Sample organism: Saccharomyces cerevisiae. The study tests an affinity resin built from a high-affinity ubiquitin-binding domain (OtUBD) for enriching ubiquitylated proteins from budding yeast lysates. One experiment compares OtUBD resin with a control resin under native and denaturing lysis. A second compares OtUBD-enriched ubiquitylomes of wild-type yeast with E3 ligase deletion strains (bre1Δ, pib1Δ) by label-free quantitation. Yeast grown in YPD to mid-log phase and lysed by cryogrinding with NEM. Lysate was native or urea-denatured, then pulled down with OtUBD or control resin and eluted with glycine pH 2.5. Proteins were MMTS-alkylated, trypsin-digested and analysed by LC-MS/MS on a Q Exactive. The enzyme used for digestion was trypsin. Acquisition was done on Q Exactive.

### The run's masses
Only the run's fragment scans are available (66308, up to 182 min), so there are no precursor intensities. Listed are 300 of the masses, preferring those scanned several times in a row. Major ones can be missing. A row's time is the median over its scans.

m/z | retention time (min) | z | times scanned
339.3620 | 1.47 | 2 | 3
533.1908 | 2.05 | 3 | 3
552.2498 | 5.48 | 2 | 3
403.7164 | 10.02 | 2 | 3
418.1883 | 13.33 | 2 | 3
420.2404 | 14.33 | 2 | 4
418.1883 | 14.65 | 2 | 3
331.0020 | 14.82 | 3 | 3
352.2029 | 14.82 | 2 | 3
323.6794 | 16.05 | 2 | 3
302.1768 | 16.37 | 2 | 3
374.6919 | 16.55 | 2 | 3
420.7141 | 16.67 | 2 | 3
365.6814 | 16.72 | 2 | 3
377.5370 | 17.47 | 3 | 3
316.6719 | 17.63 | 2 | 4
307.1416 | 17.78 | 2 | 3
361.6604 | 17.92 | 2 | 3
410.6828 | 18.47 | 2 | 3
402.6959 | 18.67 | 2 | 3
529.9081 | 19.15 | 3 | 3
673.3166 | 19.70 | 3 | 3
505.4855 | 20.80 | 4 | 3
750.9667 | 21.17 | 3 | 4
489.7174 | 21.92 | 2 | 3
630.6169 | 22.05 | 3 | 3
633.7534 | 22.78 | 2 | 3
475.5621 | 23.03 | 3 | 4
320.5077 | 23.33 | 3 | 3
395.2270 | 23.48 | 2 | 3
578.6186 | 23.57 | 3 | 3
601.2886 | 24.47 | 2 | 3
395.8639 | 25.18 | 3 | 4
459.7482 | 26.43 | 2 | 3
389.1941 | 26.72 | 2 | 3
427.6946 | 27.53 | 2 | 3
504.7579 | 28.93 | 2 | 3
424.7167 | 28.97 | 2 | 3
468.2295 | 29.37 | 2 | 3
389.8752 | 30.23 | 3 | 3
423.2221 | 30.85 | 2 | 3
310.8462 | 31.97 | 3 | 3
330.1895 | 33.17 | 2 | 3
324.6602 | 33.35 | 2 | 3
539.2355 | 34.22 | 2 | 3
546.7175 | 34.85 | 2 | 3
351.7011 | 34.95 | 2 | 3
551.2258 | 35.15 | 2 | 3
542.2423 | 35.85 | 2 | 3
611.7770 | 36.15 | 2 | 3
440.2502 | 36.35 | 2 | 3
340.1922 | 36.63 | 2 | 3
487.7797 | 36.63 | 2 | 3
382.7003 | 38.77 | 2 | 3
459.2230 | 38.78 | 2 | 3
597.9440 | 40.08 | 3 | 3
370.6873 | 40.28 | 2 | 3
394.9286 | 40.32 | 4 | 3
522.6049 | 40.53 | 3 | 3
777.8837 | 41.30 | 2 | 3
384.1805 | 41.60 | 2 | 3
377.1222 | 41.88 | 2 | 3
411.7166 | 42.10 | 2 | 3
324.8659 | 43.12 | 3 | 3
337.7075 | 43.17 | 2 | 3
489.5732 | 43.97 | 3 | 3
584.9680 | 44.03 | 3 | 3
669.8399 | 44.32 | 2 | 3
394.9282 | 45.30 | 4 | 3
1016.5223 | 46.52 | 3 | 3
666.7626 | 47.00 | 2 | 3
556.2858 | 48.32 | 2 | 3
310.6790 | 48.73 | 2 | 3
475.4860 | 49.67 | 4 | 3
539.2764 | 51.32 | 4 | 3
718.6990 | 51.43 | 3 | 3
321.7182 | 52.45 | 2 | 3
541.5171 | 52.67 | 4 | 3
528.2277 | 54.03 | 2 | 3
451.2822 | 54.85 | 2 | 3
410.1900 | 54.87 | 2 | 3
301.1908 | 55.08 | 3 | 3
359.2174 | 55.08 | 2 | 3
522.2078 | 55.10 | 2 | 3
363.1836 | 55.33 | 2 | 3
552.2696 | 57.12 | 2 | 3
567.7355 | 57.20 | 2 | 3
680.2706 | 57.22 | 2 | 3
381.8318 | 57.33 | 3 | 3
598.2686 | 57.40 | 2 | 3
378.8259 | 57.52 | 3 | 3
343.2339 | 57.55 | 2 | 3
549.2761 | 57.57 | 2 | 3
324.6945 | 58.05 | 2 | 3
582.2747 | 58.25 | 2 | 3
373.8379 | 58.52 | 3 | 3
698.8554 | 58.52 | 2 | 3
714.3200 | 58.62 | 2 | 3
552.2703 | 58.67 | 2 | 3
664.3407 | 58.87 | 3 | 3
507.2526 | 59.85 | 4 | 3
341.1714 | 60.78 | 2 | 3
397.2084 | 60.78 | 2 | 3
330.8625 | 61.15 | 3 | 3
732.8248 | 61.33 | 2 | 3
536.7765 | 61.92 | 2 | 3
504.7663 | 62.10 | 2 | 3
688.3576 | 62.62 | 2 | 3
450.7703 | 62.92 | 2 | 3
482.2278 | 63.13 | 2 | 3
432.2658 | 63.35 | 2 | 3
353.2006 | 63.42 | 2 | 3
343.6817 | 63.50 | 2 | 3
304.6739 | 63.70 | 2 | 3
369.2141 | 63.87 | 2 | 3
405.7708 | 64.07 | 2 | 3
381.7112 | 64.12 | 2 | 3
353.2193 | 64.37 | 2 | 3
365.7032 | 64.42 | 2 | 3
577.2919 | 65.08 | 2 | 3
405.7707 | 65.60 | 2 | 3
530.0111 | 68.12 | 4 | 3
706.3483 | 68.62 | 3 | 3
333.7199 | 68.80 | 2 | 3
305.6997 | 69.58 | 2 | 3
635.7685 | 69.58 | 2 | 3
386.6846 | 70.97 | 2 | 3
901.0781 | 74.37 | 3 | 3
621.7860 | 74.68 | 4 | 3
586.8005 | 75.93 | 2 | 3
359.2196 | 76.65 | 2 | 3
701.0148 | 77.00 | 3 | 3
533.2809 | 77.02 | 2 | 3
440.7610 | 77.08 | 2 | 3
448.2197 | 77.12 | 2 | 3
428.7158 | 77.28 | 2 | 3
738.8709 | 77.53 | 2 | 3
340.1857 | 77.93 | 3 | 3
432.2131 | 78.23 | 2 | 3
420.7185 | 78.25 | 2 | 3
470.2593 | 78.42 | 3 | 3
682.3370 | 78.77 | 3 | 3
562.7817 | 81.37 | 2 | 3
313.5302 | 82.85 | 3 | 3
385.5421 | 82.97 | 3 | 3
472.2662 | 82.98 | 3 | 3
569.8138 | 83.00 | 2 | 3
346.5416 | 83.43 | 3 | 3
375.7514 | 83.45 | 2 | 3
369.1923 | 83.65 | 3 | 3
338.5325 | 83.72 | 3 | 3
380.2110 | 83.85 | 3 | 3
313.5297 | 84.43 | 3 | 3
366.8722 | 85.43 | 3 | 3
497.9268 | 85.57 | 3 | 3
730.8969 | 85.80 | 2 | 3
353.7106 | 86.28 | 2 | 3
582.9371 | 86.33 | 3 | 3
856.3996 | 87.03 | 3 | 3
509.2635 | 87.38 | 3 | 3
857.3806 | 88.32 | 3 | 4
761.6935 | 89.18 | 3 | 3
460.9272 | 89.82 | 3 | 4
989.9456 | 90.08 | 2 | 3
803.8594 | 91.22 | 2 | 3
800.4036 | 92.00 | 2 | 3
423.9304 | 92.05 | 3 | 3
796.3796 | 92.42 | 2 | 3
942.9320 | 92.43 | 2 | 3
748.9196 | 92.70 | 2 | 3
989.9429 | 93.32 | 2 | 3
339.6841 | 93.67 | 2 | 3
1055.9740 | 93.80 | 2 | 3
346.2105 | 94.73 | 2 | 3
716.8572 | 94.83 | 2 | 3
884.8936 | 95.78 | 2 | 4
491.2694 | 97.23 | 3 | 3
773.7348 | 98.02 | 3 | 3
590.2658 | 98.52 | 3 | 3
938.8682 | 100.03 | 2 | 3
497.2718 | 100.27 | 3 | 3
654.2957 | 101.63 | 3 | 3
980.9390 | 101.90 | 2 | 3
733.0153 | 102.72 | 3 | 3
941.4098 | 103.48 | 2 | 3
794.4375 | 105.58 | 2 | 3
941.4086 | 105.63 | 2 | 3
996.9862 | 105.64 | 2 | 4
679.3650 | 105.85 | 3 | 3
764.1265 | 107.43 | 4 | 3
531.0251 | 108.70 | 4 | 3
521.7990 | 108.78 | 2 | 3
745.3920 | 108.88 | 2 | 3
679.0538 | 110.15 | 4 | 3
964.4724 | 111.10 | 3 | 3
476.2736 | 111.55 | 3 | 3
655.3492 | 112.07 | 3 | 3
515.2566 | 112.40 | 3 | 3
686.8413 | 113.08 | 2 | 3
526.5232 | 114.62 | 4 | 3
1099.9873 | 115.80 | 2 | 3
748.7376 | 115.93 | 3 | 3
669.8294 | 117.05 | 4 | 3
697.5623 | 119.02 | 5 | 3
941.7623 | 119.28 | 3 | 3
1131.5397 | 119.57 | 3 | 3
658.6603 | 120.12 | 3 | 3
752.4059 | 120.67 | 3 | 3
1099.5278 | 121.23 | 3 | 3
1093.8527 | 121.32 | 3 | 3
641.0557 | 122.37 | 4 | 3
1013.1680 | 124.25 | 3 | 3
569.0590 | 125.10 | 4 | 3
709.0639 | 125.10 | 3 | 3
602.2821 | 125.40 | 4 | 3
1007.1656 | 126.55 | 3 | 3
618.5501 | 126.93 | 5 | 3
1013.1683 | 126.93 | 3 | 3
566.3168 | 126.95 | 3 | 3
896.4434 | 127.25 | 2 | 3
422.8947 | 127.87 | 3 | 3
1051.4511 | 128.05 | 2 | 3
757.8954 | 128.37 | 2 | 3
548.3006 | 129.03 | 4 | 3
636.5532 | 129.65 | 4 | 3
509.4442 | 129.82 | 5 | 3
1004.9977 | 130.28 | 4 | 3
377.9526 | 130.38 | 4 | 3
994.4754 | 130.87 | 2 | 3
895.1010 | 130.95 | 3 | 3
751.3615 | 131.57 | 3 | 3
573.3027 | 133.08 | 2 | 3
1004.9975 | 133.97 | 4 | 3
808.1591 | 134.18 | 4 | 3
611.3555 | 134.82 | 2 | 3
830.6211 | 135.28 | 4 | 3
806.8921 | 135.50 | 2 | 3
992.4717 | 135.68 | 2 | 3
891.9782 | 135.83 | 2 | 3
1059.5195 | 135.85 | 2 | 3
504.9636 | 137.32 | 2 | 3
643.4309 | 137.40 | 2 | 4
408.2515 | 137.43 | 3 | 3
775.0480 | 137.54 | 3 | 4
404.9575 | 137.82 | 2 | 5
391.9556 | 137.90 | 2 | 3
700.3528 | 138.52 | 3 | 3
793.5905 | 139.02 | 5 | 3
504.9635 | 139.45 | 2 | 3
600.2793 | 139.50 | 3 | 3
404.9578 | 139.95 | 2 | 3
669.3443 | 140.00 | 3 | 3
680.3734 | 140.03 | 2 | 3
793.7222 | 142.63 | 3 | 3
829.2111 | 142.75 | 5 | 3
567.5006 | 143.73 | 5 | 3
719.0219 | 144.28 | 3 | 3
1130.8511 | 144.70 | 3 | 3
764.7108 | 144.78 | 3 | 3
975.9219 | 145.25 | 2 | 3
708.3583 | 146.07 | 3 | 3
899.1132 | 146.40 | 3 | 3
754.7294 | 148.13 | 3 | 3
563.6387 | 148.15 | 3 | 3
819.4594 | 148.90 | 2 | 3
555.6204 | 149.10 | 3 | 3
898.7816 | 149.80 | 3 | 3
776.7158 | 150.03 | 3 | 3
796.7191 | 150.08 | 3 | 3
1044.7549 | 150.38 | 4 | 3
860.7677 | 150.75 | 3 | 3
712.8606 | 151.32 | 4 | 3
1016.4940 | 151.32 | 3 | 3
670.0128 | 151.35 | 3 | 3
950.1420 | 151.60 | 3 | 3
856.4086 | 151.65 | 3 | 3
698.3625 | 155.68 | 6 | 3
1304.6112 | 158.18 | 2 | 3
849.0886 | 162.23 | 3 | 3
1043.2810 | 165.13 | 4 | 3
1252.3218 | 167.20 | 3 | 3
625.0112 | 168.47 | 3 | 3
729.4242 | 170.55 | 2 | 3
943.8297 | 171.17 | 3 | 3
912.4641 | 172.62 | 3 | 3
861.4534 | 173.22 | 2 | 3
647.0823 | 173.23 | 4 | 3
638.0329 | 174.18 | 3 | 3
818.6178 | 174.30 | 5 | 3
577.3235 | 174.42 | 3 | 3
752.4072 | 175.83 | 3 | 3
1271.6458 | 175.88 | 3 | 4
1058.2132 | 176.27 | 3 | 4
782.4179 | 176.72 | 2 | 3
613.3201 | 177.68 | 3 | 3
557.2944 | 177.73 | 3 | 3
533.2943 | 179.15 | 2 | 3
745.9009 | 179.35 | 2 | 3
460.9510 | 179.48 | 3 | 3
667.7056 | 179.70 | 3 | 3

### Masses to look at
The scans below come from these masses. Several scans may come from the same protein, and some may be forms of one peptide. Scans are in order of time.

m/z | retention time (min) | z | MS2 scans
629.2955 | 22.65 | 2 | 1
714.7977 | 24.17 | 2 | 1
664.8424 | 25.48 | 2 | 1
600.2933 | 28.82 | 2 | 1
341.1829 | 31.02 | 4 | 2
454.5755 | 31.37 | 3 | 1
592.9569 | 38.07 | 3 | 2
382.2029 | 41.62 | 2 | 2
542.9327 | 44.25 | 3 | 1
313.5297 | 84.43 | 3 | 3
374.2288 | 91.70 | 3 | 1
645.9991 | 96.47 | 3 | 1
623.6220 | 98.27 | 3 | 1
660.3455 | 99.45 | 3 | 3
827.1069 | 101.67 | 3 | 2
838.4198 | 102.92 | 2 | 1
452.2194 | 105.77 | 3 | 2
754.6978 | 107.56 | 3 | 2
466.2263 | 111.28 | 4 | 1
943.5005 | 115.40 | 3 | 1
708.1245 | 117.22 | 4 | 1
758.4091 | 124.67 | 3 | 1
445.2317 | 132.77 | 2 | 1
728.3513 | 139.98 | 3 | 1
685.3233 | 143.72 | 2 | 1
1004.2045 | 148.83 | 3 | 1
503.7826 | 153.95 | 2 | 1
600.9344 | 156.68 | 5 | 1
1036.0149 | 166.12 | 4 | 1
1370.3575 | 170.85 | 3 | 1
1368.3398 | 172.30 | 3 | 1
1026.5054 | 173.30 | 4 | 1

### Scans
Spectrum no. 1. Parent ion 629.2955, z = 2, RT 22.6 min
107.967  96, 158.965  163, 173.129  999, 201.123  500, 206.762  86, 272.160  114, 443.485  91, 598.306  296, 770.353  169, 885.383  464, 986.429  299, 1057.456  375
Matched peaks: a2 = 173.13 | b2 = 201.12 | y9 = 885.38 | y11 = 1057.46 | y10 = 986.43 | y6 = 598.31 | y8 = 770.35 | b3 = 272.16
Top hit: TVATN[Deamidated]GDASGAHR
Chance of being right: 90%

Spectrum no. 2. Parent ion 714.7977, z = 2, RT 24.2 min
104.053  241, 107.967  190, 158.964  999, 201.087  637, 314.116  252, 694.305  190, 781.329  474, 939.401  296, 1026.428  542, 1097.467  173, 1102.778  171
Matched peaks: b2 = 201.09 | y12 = 1026.43 | y9 = 781.33 | y11 = 939.40 | b3-H2O = 314.12 | imm(M) = 104.05 | y8 = 694.31 | y13 = 1097.47
Top hit: EAMASSASSSGGSN[Deamidated]GK
Chance of being right: 70%

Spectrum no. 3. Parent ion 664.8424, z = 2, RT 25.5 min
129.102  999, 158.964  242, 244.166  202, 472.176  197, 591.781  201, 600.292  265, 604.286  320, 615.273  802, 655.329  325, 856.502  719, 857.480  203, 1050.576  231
Matched peaks: y1-H2O = 129.10 | y7 = 856.50 | precursor-H2O(2+) = 655.33 | y10(2+) = 600.29 | y9 = 1050.58 | y2 = 244.17 | y10-NH3(2+) = 591.78 | b4 = 472.18
Top hit: KC[Methylthio]GHTNQLRPK selected as M+1
Chance of being right: 90%

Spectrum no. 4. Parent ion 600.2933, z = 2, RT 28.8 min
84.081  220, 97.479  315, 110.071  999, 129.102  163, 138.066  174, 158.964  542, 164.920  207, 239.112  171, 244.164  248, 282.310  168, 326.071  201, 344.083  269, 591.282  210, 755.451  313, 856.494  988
Matched peaks: imm(H) = 110.07 | y7 = 856.49 | y6 = 755.45 | b3 = 344.08 | y2 = 244.16 | imm(K-NH3) = 84.08 | precursor-H2O(2+) = 591.28 | b3-H2O = 326.07 | HT internal = 239.11 | y1-H2O = 129.10
Top hit: C[Methylthio]GHTNQLRPK
Chance of being right: 90%

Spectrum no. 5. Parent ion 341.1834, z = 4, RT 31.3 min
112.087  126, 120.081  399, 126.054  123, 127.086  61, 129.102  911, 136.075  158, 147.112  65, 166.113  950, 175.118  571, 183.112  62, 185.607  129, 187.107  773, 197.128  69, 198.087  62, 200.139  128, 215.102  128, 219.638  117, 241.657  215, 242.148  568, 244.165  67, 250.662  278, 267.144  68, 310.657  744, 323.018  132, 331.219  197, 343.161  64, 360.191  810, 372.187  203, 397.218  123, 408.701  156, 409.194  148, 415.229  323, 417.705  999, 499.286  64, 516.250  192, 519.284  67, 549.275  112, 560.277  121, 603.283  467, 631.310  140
Matched peaks: y7(2+) = 417.71 | y2(2+) = 166.11 | y6(2+) = 360.19 | VS internal = 187.11 | y5(2+) = 310.66 | y1 = 175.12 | y5-NH3 = 603.28 | b4 = 415.23 | y2 = 331.22 | b10(2+) = 516.25 | y7-H2O(2+) = 408.70 | y7-NH3(2+) = 409.19 | b2 = 200.14 | DV internal = 215.10 | imm(R-NH3) = 112.09 | b4-H2O = 397.22 | y4(2+) = 267.14 | b2-NH3 = 183.11
Top hit: AKQSLDVSSDRR
Chance of being right: 99%

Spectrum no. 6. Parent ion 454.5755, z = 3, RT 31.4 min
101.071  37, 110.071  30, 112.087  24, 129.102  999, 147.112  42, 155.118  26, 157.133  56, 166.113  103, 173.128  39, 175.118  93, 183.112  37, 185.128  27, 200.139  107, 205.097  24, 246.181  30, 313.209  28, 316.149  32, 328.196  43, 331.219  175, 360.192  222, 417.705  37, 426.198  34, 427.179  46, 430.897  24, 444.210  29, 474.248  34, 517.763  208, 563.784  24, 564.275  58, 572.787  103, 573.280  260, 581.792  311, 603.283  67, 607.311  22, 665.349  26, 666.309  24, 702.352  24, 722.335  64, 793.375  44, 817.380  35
The same neutral mass as scan 5, in a different charge state and at about the same time. Shared peaks include scan 5's b2, y1, y2, y2(2+), y6(2+) and y7(2+).
Matched peaks: y10(2+) = 581.79 | y10-NH3(2+) = 573.28 | y6(2+) = 360.19 | y9(2+) = 517.76 | y2 = 331.22 | b2 = 200.14 | y2(2+) = 166.11 | y10-H2O(2+) = 572.79 | y1 = 175.12 | y5-NH3 = 603.28 | b3 = 328.20 | y7(2+) = 417.71 | b2-NH3 = 183.11 | imm(Q) = 101.07 | y7-NH3 = 817.38 | y8(2+) = 474.25 | SLD internal = 316.15 | QSLD internal = 444.21 | y2-H2O = 313.21 | y6-NH3 = 702.35 | y11(3+) = 430.90 | imm(R-NH3) = 112.09
Top hit: AKQSLDVSSDRR
Chance of being right: 99%

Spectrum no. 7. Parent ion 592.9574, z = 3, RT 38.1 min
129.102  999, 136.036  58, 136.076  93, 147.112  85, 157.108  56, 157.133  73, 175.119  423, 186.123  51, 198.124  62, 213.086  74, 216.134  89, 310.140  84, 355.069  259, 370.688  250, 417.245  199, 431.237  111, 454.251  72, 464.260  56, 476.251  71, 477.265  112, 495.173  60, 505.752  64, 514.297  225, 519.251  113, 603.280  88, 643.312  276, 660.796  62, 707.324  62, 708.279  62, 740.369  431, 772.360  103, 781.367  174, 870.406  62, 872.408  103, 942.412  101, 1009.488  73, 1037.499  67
Matched peaks: y6 = 740.37 | y1 = 175.12 | y5 = 643.31 | y6(2+) = 370.69 | y13(2+) = 781.37 | b9(2+) = 519.25 | y3 = 431.24 | y13-H2O(2+) = 772.36 | b2 = 216.13 | y10(2+) = 603.28 | PPD internal = 310.14 | PD internal = 213.09 | b9 = 1037.50 | y11(2+) = 660.80 | b2-H2O = 198.12 | y1-H2O = 157.11
Top hit: SKIQDKEGIPPDQQR and a calcium ion in place of two protons (+37.947 Da), position not fixed by the fragments
Chance of being right: 90%

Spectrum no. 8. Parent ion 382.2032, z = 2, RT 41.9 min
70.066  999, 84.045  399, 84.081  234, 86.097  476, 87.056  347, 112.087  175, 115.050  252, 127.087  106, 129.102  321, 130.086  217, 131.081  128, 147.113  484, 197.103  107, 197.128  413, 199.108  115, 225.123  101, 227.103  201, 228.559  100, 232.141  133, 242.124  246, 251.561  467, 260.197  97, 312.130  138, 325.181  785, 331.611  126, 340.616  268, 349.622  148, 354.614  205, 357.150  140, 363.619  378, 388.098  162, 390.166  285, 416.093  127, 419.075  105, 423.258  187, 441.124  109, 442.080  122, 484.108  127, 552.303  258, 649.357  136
Matched peaks: imm(P) = 70.07 | y5(2+) = 325.18 | y1 = 147.11 | imm(L/I) = 86.10 | imm(E-H2O) = 84.05 | a2 = 87.06 | y1-H2O = 129.10 | PEY internal = 390.17 | y4 = 552.30 | b2 = 115.05 | imm(K-NH3) = 84.08 | y1-NH3 = 130.09 | PE internal = 227.10 | y3 = 423.26 | y5 = 649.36 | PE-CO internal = 199.11 | y2 = 260.20
Top hit: GGPEYIK
Chance of being right: 99%

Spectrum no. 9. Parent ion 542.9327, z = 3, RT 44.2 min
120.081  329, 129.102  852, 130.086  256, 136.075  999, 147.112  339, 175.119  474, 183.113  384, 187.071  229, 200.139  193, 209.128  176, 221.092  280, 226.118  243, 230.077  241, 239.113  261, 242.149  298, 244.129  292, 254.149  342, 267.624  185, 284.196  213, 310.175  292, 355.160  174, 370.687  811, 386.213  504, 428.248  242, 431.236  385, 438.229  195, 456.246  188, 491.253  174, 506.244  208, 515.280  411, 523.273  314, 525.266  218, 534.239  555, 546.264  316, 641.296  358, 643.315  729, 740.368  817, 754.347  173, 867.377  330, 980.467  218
Matched peaks: imm(Y) = 136.08 | y1-H2O = 129.10 | b5 = 534.24 | y1 = 147.11 | y7 = 867.38 | y2 = 310.18 | b2 = 239.11 | y1-NH3 = 130.09 | y8 = 980.47 | a5 = 506.24 | b5(2+) = 267.62
Top hit: THASHIINAQEDYK
Chance of being right: 90%

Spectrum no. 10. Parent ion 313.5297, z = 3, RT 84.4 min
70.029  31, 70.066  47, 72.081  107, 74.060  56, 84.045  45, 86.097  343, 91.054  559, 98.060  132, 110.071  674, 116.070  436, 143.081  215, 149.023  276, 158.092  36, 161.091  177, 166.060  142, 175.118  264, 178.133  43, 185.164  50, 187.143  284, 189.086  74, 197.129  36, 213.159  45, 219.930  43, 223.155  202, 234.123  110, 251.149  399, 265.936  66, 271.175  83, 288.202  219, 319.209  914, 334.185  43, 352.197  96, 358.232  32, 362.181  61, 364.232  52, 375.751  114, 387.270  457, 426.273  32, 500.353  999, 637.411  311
Matched peaks: y4 = 500.35 | y5(2+) = 319.21 | imm(H) = 110.07 | y3 = 387.27 | LH internal = 251.15 | imm(L/I) = 86.10 | y5 = 637.41 | y1 = 175.12 | y2 = 288.20 | LH-CO internal = 223.16 | a2 = 161.09 | y6(2+) = 375.75 | imm(V) = 72.08 | TLH internal = 352.20 | y2-NH3 = 271.18 | b2 = 189.09 | imm(T) = 74.06 | LHL internal = 364.23 | LV-CO internal = 185.16 | LV internal = 213.16 | TLH-H2O internal = 334.19 | y1-NH3 = 158.09 | y7(2+) = 426.27
Top hit: STLHLVLR
Chance of being right: 99%

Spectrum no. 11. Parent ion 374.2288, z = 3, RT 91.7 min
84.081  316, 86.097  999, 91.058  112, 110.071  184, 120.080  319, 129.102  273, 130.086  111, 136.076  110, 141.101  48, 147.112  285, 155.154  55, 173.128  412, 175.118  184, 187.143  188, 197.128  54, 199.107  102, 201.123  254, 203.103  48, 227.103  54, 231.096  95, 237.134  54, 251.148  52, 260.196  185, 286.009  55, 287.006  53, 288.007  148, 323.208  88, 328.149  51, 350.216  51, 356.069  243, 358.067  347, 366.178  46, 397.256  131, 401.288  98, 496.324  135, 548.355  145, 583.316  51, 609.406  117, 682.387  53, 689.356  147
Matched peaks: imm(L/I) = 86.10 | imm(K-NH3) = 84.08 | y1 = 147.11 | y1-H2O = 129.10 | y2 = 260.20 | imm(H) = 110.07 | y4 = 496.32 | y3 = 397.26 | y5 = 609.41 | y1-NH3 = 130.09 | PET internal = 328.15 | LVH internal = 350.22 | a2 = 141.10
Top hit: APETLLVHLK
Chance of being right: 99%

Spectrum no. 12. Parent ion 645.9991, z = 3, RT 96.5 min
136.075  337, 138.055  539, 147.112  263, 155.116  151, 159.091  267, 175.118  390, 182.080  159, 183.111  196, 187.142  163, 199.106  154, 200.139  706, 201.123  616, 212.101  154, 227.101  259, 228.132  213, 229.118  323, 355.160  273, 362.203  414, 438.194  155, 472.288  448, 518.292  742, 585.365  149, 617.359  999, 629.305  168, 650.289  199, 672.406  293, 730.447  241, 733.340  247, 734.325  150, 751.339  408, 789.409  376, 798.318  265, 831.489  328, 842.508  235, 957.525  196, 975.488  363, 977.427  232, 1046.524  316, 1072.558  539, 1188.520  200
Matched peaks: y6 = 617.36 | y5 = 518.29 | y3 = 362.20 | b6 = 751.34 | y8 = 831.49 | PEQ internal = 355.16 | y1 = 147.11 | b6-H2O = 733.34 | y7 = 730.45 | b8 = 977.43 | b10-H2O = 1188.52 | b5 = 650.29 | b6-NH3 = 734.33
Top hit: KFDQMTPEQTIVGVSQK
Chance of being right: 99%

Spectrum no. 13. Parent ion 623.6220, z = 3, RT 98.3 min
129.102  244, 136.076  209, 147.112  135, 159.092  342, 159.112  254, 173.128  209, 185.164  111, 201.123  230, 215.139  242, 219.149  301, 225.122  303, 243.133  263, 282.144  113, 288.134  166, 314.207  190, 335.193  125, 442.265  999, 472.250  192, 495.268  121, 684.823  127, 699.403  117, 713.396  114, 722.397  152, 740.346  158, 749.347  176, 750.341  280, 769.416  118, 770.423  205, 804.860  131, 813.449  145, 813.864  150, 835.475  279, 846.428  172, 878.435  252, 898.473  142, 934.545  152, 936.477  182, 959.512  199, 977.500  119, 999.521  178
Matched peaks: y3-H2O(2+) = 159.09 | b2-H2O = 225.12 | y6 = 750.34 | b2 = 243.13 | y7 = 878.44 | y1-H2O = 129.10 | a2 = 215.14 | imm(Y) = 136.08 | y4 = 472.25 | y12(2+) = 749.35 | y12-H2O(2+) = 740.35 | y13(2+) = 813.86 | y1 = 147.11 | y13-H2O(2+) = 804.86 | y11(2+) = 684.82 | y3 = 335.19 | y8 = 977.50
Top hit: [Acetyl]-SLEEFDEVKYDHSTK
Chance of being right: 99%
Likely interfering peptide: VFWNTGVPPTK, charge 2, m/z 623.33; its peaks: y4 = 442.27 | y7 = 699.40 | y8 = 813.45 | y9 = 999.52

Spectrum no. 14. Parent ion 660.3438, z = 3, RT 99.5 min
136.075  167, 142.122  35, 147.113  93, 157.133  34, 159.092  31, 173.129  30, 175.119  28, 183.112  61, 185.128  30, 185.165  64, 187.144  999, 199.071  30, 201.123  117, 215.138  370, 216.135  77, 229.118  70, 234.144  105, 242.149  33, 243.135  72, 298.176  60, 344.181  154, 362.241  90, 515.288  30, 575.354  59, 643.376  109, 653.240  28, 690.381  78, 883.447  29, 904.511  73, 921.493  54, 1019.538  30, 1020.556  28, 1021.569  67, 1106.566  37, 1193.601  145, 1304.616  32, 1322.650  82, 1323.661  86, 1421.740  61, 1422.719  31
Matched peaks: a2 = 187.14 | b2 = 215.14 | TLE internal = 344.18 | y11 = 1193.60 | EV-CO internal = 201.12 | y2 = 234.14 | y1 = 147.11 | y3 = 362.24 | y12 isotope = 1323.66 | y12 = 1322.65 | y6 = 690.38 | y2-H2O = 216.14 | y8 = 904.51 | LE internal = 243.14 | EV internal = 229.12 | y13 = 1421.74 | b3-H2O = 298.18 | y5 = 575.35 | y10 = 1106.57 | y12-H2O = 1304.62 | y9 = 1019.54
Top hit: TITLEVESSDTIDNVKSK
Chance of being right: 99%

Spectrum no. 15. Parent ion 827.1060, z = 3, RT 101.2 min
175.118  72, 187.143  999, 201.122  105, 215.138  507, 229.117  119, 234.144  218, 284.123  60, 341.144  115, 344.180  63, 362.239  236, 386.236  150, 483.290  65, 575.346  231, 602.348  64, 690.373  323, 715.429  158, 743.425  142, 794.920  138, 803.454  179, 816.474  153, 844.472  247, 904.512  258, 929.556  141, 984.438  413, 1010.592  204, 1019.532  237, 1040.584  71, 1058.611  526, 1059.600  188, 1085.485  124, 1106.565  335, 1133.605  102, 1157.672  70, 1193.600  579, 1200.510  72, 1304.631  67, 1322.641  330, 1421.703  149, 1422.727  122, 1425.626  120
Against scan 14, this peptide measures about 500.29 Da heavier. Recurring here: scan 14's y3, y5, y6, y8, y9, y10, y11 and y12.
Matched peaks: a2 = 187.14 | y11 = 1193.60 | b10 = 1058.61 | b2 = 215.14 | y10 = 1106.57 | y12 = 1322.64 | y6 = 690.37 | y8 = 904.51 | y9 = 1019.53 | y3 = 362.24 | y5 = 575.35 | y2 = 234.14 | y7 = 803.45 | b7 = 715.43 | b8 = 816.47 | y13 = 1421.70 | b9 = 929.56 | EV internal = 229.12 | EV-CO internal = 201.12 | b10-H2O = 1040.58 | b11 = 1157.67 | y12-H2O = 1304.63 | b5-H2O = 483.29 | b6 = 602.35 | TLE internal = 344.18
Top hit: TLTGKTITLEVESSDTIDNVKSK
Chance of being right: 99%

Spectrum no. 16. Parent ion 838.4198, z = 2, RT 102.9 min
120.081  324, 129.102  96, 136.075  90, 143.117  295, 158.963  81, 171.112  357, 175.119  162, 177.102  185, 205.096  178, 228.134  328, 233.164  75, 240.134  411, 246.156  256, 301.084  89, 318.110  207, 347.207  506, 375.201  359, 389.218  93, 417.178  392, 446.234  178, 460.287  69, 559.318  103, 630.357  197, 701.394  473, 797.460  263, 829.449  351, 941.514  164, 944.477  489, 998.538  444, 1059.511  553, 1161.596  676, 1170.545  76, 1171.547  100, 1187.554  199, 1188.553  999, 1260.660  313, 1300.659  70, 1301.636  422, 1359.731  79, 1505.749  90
Matched peaks: y11 = 1188.55 | y10 = 1059.51 | a4 = 347.21 | y9 = 944.48 | y7 = 701.39 | b13 = 1301.64 | b4 = 375.20 | b2 = 171.11 | y8 = 829.45 | b3 = 228.13 | imm(F) = 120.08 | a2 = 143.12 | y2 = 246.16 | y6 = 630.36 | GF-CO internal = 177.10 | y4 = 446.23 | GF internal = 205.10 | y1 = 175.12 | y5 = 559.32 | y11-H2O isotope = 1171.55 | y11-H2O = 1170.55
Top hit: AVGFIEDN[Deamidated]QAAIAEAR
Chance of being right: 98%

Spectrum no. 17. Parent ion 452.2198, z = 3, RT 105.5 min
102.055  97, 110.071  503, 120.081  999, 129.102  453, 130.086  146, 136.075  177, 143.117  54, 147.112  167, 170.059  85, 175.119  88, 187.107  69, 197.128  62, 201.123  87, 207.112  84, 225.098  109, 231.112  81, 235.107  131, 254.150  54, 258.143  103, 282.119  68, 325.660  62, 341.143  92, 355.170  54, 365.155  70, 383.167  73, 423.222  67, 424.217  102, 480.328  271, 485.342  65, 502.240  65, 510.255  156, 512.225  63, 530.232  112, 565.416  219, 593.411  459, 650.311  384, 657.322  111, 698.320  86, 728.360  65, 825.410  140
Matched peaks: imm(F) = 120.08 | imm(H) = 110.07 | y1-H2O = 129.10 | y1 = 147.11 | y4 = 510.26 | y1-NH3 = 130.09 | y7 = 825.41 | FS internal = 235.11 | b5 = 530.23 | y5 = 657.32 | SH internal = 225.10 | y2-H2O = 258.14 | imm(E) = 102.06 | b7 = 698.32 | FS-CO internal = 207.11 | b4 = 383.17 | b4-H2O = 365.16 | GSH internal = 282.12 | y3 = 423.22 | a5 = 502.24 | y6 = 728.36 | b5-H2O = 512.23 | a4 = 355.17
Top hit: TGSHFPAFSFEK
Chance of being right: 99%

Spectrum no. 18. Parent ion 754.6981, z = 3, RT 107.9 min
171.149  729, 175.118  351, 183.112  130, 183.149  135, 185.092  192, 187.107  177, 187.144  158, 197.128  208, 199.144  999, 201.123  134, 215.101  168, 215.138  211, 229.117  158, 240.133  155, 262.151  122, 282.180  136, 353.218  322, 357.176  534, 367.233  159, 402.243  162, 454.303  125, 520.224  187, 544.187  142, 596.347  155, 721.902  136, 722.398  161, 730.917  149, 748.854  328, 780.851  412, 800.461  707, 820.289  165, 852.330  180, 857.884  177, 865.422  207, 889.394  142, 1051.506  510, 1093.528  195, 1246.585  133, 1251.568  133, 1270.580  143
Matched peaks: none made
Top hit: not identified

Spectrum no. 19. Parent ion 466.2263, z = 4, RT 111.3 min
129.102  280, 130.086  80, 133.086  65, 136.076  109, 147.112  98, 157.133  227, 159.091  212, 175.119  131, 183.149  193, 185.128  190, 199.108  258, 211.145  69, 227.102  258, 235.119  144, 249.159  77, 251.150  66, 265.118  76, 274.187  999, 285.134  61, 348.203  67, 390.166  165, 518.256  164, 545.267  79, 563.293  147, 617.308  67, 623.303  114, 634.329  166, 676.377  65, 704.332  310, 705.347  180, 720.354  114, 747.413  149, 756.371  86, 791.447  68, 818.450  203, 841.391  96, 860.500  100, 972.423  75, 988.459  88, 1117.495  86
Matched peaks: y2 = 274.19 | y5 = 704.33 | imm(W) = 159.09 | PEY internal = 390.17 | y4 = 518.26 | y1 = 175.12 | y9(2+) = 623.30 | imm(Y) = 136.08 | y6 = 841.39 | y7 = 988.46 | y8 = 1117.50
Top hit: GGPEYIKEFHWEDVR
Chance of being right: 99%

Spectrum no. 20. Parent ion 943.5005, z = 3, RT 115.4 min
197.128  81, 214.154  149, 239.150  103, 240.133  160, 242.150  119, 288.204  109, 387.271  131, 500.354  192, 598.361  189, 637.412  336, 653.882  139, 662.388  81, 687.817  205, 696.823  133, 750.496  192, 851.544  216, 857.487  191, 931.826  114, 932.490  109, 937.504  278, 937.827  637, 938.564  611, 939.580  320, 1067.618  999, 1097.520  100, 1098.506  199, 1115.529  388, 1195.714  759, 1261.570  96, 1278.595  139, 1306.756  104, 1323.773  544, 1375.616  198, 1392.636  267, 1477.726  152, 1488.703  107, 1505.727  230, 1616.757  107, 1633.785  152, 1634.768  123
Against scan 10, the neutral mass is about 1889.91 Da heavier. The peaks in common include scan 10's y2, y3, y4 and y5.
Matched peaks: y9 = 1067.62 | y10 = 1195.71 | precursor-NH3(3+) = 937.83 | y11 = 1323.77 | b10 = 1115.53 | y5 = 637.41 | precursor-H2O(3+) = 937.50 | b12 = 1392.64 | b13 = 1505.73 | y7 = 851.54 | b12-H2O(2+) = 687.82 | b10-NH3 = 1098.51 | b12-NH3 = 1375.62 | y6 = 750.50 | y4 = 500.35 | y14(2+) = 857.49 | y10(2+) = 598.36 | a13 = 1477.73 | b14 = 1633.79 | a2 = 214.15 | y11-NH3(2+) = 653.88 | b11 = 1278.60 | b12(2+) = 696.82 | y3 = 387.27 | b2 = 242.15 | y2 = 288.20 | b14-NH3 = 1616.76 | b13-NH3 = 1488.70 | y11-NH3 = 1306.76 | b10-H2O = 1097.52 | b11-NH3 = 1261.57 | y11(2+) = 662.39
Top hit: QLEDGRTLSDYNIQKESTLHLVLR
Chance of being right: 99%

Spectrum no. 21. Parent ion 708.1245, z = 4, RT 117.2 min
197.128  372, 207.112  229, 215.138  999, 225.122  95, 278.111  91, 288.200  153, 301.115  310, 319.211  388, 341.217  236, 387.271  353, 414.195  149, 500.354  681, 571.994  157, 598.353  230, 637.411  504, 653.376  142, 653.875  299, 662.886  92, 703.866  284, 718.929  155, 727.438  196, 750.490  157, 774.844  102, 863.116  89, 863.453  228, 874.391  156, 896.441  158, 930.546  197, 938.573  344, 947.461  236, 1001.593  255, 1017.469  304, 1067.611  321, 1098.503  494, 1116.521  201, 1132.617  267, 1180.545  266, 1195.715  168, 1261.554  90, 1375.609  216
Against scan 20, this peptide measures about 0.99 Da heavier. Shared peaks include that scan's y2, y3, y4, y5, y6, y9, y10 and y10(2+). Moved by the same mass: that scan's b10 to 1116.52.
Matched peaks: a2 = 215.14 | y4 = 500.35 | y5 = 637.41 | b10-H2O = 1098.50 | y5(2+) = 319.21 | y3 = 387.27 | y8 = 938.57 | y9 = 1067.61 | y11-NH3(2+) = 653.88 | precursor-NH3(4+) = 703.87 | y10(2+) = 598.35 | y22(3+) isotope = 863.45 | b12-H2O = 1375.61 | b10 = 1116.52 | y10 = 1195.72 | b8-H2O = 896.44 | y14(3+) = 571.99 | y6 = 750.49 | y12(2+) = 718.93 | y2 = 288.20 | y11-H2O(2+) = 653.38 | b2-H2O = 225.12 | YN internal = 278.11 | b11-H2O = 1261.55 | y22(3+) = 863.12
Top hit: Q[Deamidated]LEDGRTLSDYNIQKESTLHLVLR
Chance of being right: 60%
Competing matches: QLEDGRTLSDYN[Deamidated]IQKESTLHLVLR [20%]

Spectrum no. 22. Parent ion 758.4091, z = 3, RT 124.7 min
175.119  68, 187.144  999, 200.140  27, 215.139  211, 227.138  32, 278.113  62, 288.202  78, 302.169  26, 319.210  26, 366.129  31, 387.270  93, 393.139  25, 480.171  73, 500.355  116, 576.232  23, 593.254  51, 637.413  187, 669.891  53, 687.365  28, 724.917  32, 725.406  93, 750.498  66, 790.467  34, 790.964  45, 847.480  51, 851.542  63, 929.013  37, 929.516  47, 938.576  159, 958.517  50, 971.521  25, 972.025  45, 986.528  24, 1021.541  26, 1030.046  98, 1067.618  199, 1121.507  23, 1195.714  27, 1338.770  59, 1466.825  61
Matched peaks: a2 = 187.14 | b2 = 215.14 | y20(2+) = 1030.05 | y2 = 288.20 | y1 = 175.12 | YN internal = 278.11 | y18(2+) isotope = 929.52 | y18(2+) = 929.01 | y20-NH3(2+) = 1021.54 | b3 = 302.17 | y19(2+) = 986.53
Top hit: TISDTAAVVGVKGSHVVYNSIR
Chance of being right: 45%

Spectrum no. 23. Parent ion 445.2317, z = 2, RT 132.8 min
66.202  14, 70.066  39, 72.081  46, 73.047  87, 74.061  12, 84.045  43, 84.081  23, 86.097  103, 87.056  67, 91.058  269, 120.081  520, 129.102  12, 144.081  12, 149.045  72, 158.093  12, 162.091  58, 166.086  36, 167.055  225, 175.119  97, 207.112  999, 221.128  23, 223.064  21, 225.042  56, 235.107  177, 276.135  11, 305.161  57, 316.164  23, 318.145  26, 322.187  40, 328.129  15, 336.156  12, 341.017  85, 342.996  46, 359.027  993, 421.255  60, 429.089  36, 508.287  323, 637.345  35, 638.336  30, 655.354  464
Matched peaks: a2 = 207.11 | imm(F) = 120.08 | y5 = 655.35 | y4 = 508.29 | b2 = 235.11 | y1 = 175.12 | y3 = 421.26 | y2-NH3 = 305.16 | imm(V) = 72.08 | y2 = 322.19 | y5-H2O = 637.35 | y1-NH3 = 158.09
Top hit: SFFSVFR
Chance of being right: 99%

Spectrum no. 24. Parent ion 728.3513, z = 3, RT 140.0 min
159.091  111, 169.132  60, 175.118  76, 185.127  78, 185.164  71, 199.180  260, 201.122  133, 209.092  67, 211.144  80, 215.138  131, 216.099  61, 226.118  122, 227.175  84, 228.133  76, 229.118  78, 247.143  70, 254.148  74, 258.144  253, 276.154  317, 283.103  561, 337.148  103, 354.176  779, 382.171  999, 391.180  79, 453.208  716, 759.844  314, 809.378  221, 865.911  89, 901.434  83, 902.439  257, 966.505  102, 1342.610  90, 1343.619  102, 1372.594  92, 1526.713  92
Matched peaks: b4 = 382.17 | a4 = 354.18 | b5 = 453.21 | b3 = 283.10 | y2 = 276.15 | y12(2+) = 759.84 | y2-H2O = 258.14 | y13(2+) = 809.38 | imm(W) = 159.09 | y14(2+) = 865.91 | y15(2+) = 901.43 | y3 = 391.18 | AL internal = 185.13 | NL internal = 228.13
Top hit: [Gln->pyro-Glu]-QGNVALVWENLRGDEQDEK
Chance of being right: 90%

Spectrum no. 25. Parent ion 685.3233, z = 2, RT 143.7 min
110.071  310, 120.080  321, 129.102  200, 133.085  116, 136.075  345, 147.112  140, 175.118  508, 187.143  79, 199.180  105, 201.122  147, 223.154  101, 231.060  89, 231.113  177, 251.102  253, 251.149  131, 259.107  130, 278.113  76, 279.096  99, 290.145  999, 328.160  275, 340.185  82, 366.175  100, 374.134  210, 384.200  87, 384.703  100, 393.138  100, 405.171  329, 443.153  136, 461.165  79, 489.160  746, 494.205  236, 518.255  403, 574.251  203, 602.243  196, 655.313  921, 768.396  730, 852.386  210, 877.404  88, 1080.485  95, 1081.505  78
Matched peaks: y2 = 290.15 | y5 = 655.31 | b4 = 489.16 | y6 = 768.40 | y1 = 175.12 | y4 = 518.26 | y3 = 405.17 | imm(F) = 120.08 | imm(H) = 110.07 | y5(2+) = 328.16 | b7 = 852.39 | b3 = 374.13 | a5 = 574.25 | b5 = 602.24 | a2 = 231.11 | LH internal = 251.15 | b2 = 259.11 | LH-CO internal = 223.15 | y6(2+) = 384.70 | HID internal = 366.18 | DD internal = 231.06 | a4 = 461.17
Top hit: [Gln->pyro-Glu]-QFDDILHIDDR
Chance of being right: 99%

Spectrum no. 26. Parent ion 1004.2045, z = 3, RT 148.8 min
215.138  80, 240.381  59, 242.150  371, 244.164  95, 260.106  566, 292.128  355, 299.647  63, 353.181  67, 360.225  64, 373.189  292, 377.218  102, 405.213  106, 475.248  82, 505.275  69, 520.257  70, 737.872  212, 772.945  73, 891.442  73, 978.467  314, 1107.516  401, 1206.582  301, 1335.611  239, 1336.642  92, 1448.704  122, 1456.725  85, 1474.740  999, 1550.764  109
Matched peaks: b2 = 260.11 | y10 = 1107.52 | QI internal = 242.15 | y9 = 978.47 | y11 = 1206.58 | b3 = 373.19 | y12 = 1335.61 | y13 = 1448.70 | y4 = 475.25 | TL internal = 215.14 | b14-H2O(2+) = 772.95 | y8 = 891.44 | b4 = 520.26 | y3 = 360.23
Top hit: MQIFVKTLTGKTITLEVESSDTIDNVK
Chance of being right: 90%

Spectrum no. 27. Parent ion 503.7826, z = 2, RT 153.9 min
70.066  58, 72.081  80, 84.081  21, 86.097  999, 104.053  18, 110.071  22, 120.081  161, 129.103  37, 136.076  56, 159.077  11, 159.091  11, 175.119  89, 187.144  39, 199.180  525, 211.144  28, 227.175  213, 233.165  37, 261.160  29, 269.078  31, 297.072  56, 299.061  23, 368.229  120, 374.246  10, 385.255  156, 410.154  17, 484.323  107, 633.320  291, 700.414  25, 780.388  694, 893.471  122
Matched peaks: imm(L/I) = 86.10 | y6 = 780.39 | a2 = 199.18 | y5 = 633.32 | b2 = 227.18 | imm(F) = 120.08 | y3 = 385.26 | y7 = 893.47 | y3-NH3 = 368.23 | y4 = 484.32 | y1 = 175.12 | imm(V) = 72.08 | imm(P) = 70.07 | FC[Methylthio] internal = 297.07 | LF-CO internal = 233.17 | FC[Methylthio]-CO internal = 269.08 | LF internal = 261.16 | PL internal = 211.14 | LFC[Methylthio] internal = 410.15 | b3 = 374.25
Top hit: ILFC[Methylthio]VPLR
Chance of being right: 99%

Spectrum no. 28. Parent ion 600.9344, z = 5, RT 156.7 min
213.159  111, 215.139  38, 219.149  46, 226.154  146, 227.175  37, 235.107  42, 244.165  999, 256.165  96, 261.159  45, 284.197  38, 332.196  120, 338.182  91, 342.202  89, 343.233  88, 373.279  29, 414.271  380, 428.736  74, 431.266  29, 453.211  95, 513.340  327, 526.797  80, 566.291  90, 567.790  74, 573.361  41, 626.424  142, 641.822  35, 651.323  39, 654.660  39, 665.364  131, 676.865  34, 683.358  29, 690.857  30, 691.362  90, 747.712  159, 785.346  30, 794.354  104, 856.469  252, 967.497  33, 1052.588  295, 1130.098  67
Matched peaks: y2 = 244.17 | y4 = 414.27 | y5 = 513.34 | y2-H2O = 226.15 | y6 = 626.42 | b6 = 665.36 | IV internal = 213.16 | b4 = 453.21 | b3 = 338.18 | b5 = 566.29 | y3 = 343.23 | b10(2+) = 567.79 | LVA internal = 284.20 | LT internal = 215.14 | b12(2+) = 690.86
Top hit: SLHDIVKPEDFVLNSEHLTTVLVAVPK
Chance of being right: 90%

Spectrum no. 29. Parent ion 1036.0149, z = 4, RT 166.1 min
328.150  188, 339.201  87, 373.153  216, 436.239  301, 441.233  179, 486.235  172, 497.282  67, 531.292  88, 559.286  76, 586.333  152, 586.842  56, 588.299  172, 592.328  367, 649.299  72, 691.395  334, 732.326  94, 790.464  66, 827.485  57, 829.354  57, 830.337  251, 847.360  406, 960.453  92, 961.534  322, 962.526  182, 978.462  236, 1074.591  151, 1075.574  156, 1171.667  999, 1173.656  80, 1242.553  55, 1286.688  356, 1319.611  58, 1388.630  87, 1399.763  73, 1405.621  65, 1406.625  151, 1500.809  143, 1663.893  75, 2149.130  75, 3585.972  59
Matched peaks: y12 = 1171.67 | b8 = 847.36 | y6 = 592.33 | y13 = 1286.69 | y7 = 691.40 | y10 = 961.53 | y4 = 436.24 | b8-NH3 = 830.34 | PM[Oxidation]Q internal = 373.15 | PTE internal = 328.15 | PTEL internal = 441.23 | PM[Oxidation]QL internal = 486.24 | PTELF internal = 588.30 | y12(2+) = 586.33 | y15 = 1500.81 | PLQ internal = 339.20 | b13-NH3 = 1388.63 | PLQGY internal = 559.29 | y20 = 2149.13 | y16 = 1663.89 | y14 = 1399.76 | PM[Oxidation]QLY internal = 649.30 | y8 = 790.46 | b13 = 1405.62 | b8-H2O = 829.35
Top hit: DTLNAM[Oxidation]NAPLQGYPTELFPM[Oxidation]QLYTLDPLGNVVGVTSTK
Chance of being right: 90%

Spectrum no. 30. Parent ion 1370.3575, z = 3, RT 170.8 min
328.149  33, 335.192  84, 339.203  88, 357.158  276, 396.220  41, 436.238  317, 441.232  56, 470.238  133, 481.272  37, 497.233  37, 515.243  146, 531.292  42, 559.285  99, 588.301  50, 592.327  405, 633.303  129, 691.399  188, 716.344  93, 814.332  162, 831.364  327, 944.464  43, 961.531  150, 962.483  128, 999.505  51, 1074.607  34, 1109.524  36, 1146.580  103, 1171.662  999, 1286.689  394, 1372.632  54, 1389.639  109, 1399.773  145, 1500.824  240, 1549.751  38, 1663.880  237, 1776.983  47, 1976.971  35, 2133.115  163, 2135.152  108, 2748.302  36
Against scan 29, this peptide measures about 31.98 Da lighter. The peaks in common include that scan's y6, y7, y10, y12, y13, y14, y15 and y16.
Matched peaks: y12 = 1171.66 | y6 = 592.33 | y13 = 1286.69 | b8 = 831.36 | y4 = 436.24 | PMQ internal = 357.16 | y15 = 1500.82 | y16 = 1663.88 | y7 = 691.40 | y20 = 2133.12 | b8-NH3 = 814.33 | y10 = 961.53 | b5 = 515.24 | y14 = 1399.77 | PMQL internal = 470.24 | PMQLY internal = 633.30 | b13 = 1389.64 | PLQGY internal = 559.29 | PLQ internal = 339.20 | y3 = 335.19 | PTEL internal = 441.23 | PTELF internal = 588.30 | y17 = 1776.98 | NAPL internal = 396.22 | b5-H2O = 497.23 | y10(2+) = 481.27 | y11 = 1074.61 | PTE internal = 328.15
Top hit: DTLNAMNAPLQGYPTELFPMQLYTLDPLGNVVGVTSTK
Chance of being right: 90%

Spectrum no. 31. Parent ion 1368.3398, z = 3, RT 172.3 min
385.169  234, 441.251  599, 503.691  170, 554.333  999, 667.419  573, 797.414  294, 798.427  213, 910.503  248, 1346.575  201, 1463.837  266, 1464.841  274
Matched peaks: b5 = 554.33 | b4 = 441.25 | b6 = 667.42 | b14 isotope = 1464.84 | b14 = 1463.84 | PGTE internal = 385.17 | y11 = 1346.58
Top hit: IPMVLIPATLSNNVPGTEYSLGSDTALNALM[Oxidation]EYC[Methylthio]DVVK selected as M+2
Chance of being right: 60%

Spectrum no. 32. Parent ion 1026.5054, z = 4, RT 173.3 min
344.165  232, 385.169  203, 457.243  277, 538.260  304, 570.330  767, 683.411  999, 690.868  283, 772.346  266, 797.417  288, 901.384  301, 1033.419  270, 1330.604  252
Matched peaks: b6 = 683.41 | b5 = 570.33 | y7 = 901.38 | b4 = 457.24 | y6 = 772.35 | y11 = 1330.60 | PM[Oxidation]V internal = 344.17 | PGTE internal = 385.17
Top hit: IPM[Oxidation]VLIPATLSNNVPGTEYSLGSDTALNALMEYC[Methylthio]DVVK selected as M+2
Chance of being right: 55%

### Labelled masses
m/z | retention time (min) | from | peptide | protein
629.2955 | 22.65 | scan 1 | TVATN[Deamidated]GDASGAHR | SRM1
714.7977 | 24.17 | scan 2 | EAMASSASSSGGSN[Deamidated]GK (uncertain) | AKL1, if the peptide is right
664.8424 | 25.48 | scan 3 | KC[Methylthio]GHTNQLRPK selected as M+1 | RPL40A
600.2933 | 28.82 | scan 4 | C[Methylthio]GHTNQLRPK | RPL40A
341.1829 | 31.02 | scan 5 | AKQSLDVSSDRR | RPL26B (or a close relative)
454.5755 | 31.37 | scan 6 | AKQSLDVSSDRR | RPL26B (or a close relative)
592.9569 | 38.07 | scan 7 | SKIQDKEGIPPDQQR with a calcium ion in place of two protons (+37.947 Da) (unlocalised) | RPL40A (or a close relative)
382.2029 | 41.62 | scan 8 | GGPEYIK | PFK2
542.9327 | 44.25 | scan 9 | THASHIINAQEDYK | SRM1
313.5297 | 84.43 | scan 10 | STLHLVLR | RPL40A (or a close relative)
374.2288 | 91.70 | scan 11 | APETLLVHLK | UBP10
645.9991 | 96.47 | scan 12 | KFDQMTPEQTIVGVSQK | VID27
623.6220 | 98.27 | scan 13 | [Acetyl]-SLEEFDEVKYDHSTK | CBC2
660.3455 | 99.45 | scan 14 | TITLEVESSDTIDNVKSK | RPL40A (or a close relative)
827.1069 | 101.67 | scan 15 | TLTGKTITLEVESSDTIDNVKSK | RPL40A (or a close relative)
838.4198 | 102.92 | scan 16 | AVGFIEDN[Deamidated]QAAIAEAR | a variant or close relative of PFK2
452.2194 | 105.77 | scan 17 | TGSHFPAFSFEK | ANP1
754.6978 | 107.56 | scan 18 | unknown | -
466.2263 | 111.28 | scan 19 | GGPEYIKEFHWEDVR | PFK2
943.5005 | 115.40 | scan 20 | QLEDGRTLSDYNIQKESTLHLVLR | RPL40A (or a close relative)
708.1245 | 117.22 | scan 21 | Q[Deamidated]LEDGRTLSDYNIQKESTLHLVLR (uncertain) | RPL40A (or a close relative), if the peptide is right
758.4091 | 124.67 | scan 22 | TISDTAAVVGVKGSHVVYNSIR (only a guess) | PFK2, if the peptide is right
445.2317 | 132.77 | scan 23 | SFFSVFR | AKL1
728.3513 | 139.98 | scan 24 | [Gln->pyro-Glu]-QGNVALVWENLRGDEQDEK | VID27
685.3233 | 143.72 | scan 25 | [Gln->pyro-Glu]-QFDDILHIDDR | VID27
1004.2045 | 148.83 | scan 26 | MQIFVKTLTGKTITLEVESSDTIDNVK | RPL40A (or a close relative)
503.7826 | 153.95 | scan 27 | ILFC[Methylthio]VPLR | ANP1
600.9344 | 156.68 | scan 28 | SLHDIVKPEDFVLNSEHLTTVLVAVPK | VMA5
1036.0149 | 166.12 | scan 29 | DTLNAM[Oxidation]NAPLQGYPTELFPM[Oxidation]QLYTLDPLGNVVGVTSTK | PFK2
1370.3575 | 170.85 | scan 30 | DTLNAMNAPLQGYPTELFPMQLYTLDPLGNVVGVTSTK | PFK2
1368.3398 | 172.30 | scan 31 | IPMVLIPATLSNNVPGTEYSLGSDTALNALM[Oxidation]EYC[Methylthio]DVVK selected as M+2 (uncertain) | PFK2, if the peptide is right
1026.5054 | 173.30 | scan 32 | IPM[Oxidation]VLIPATLSNNVPGTEYSLGSDTALNALMEYC[Methylthio]DVVK selected as M+2 (uncertain) | PFK2, if the peptide is right

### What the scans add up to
- Scans 1 and 9: 2 peptides of Guanine nucleotide exchange factor SRM1 (SRM1, P21827). These scans cover residues 5-17 and 24-37 of its 482 residues.
- Scans 3, 4, 7, 10, 14, 15, 20 and 26: 8 peptides of Ubiquitin-ribosomal protein eL40A fusion protein (RPL40A, P0CH08). These scans cover residues 1-42, 49-72 and 114-124 of its 128 residues. 6 of the peptides could also come from a close relative. Scan 21 may belong here too.
- Scans 8, 16, 19, 29 and 30: 4 peptides of ATP-dependent 6-phosphofructokinase subunit beta (PFK2, P16862) or of its close relatives. Scans 22, 31 and 32 may belong here too.
- Scans 12, 24 and 25: 3 peptides of Vacuolar import and degradation protein 27 (VID27, P40157). These scans cover residues 114-132, 364-374 and 523-539 of its 782 residues.
- Scans 17 and 27: 2 peptides of Mannan polymerase II complex ANP1 subunit (ANP1, P32629). These scans cover residues 83-90 and 315-326 of its 500 residues.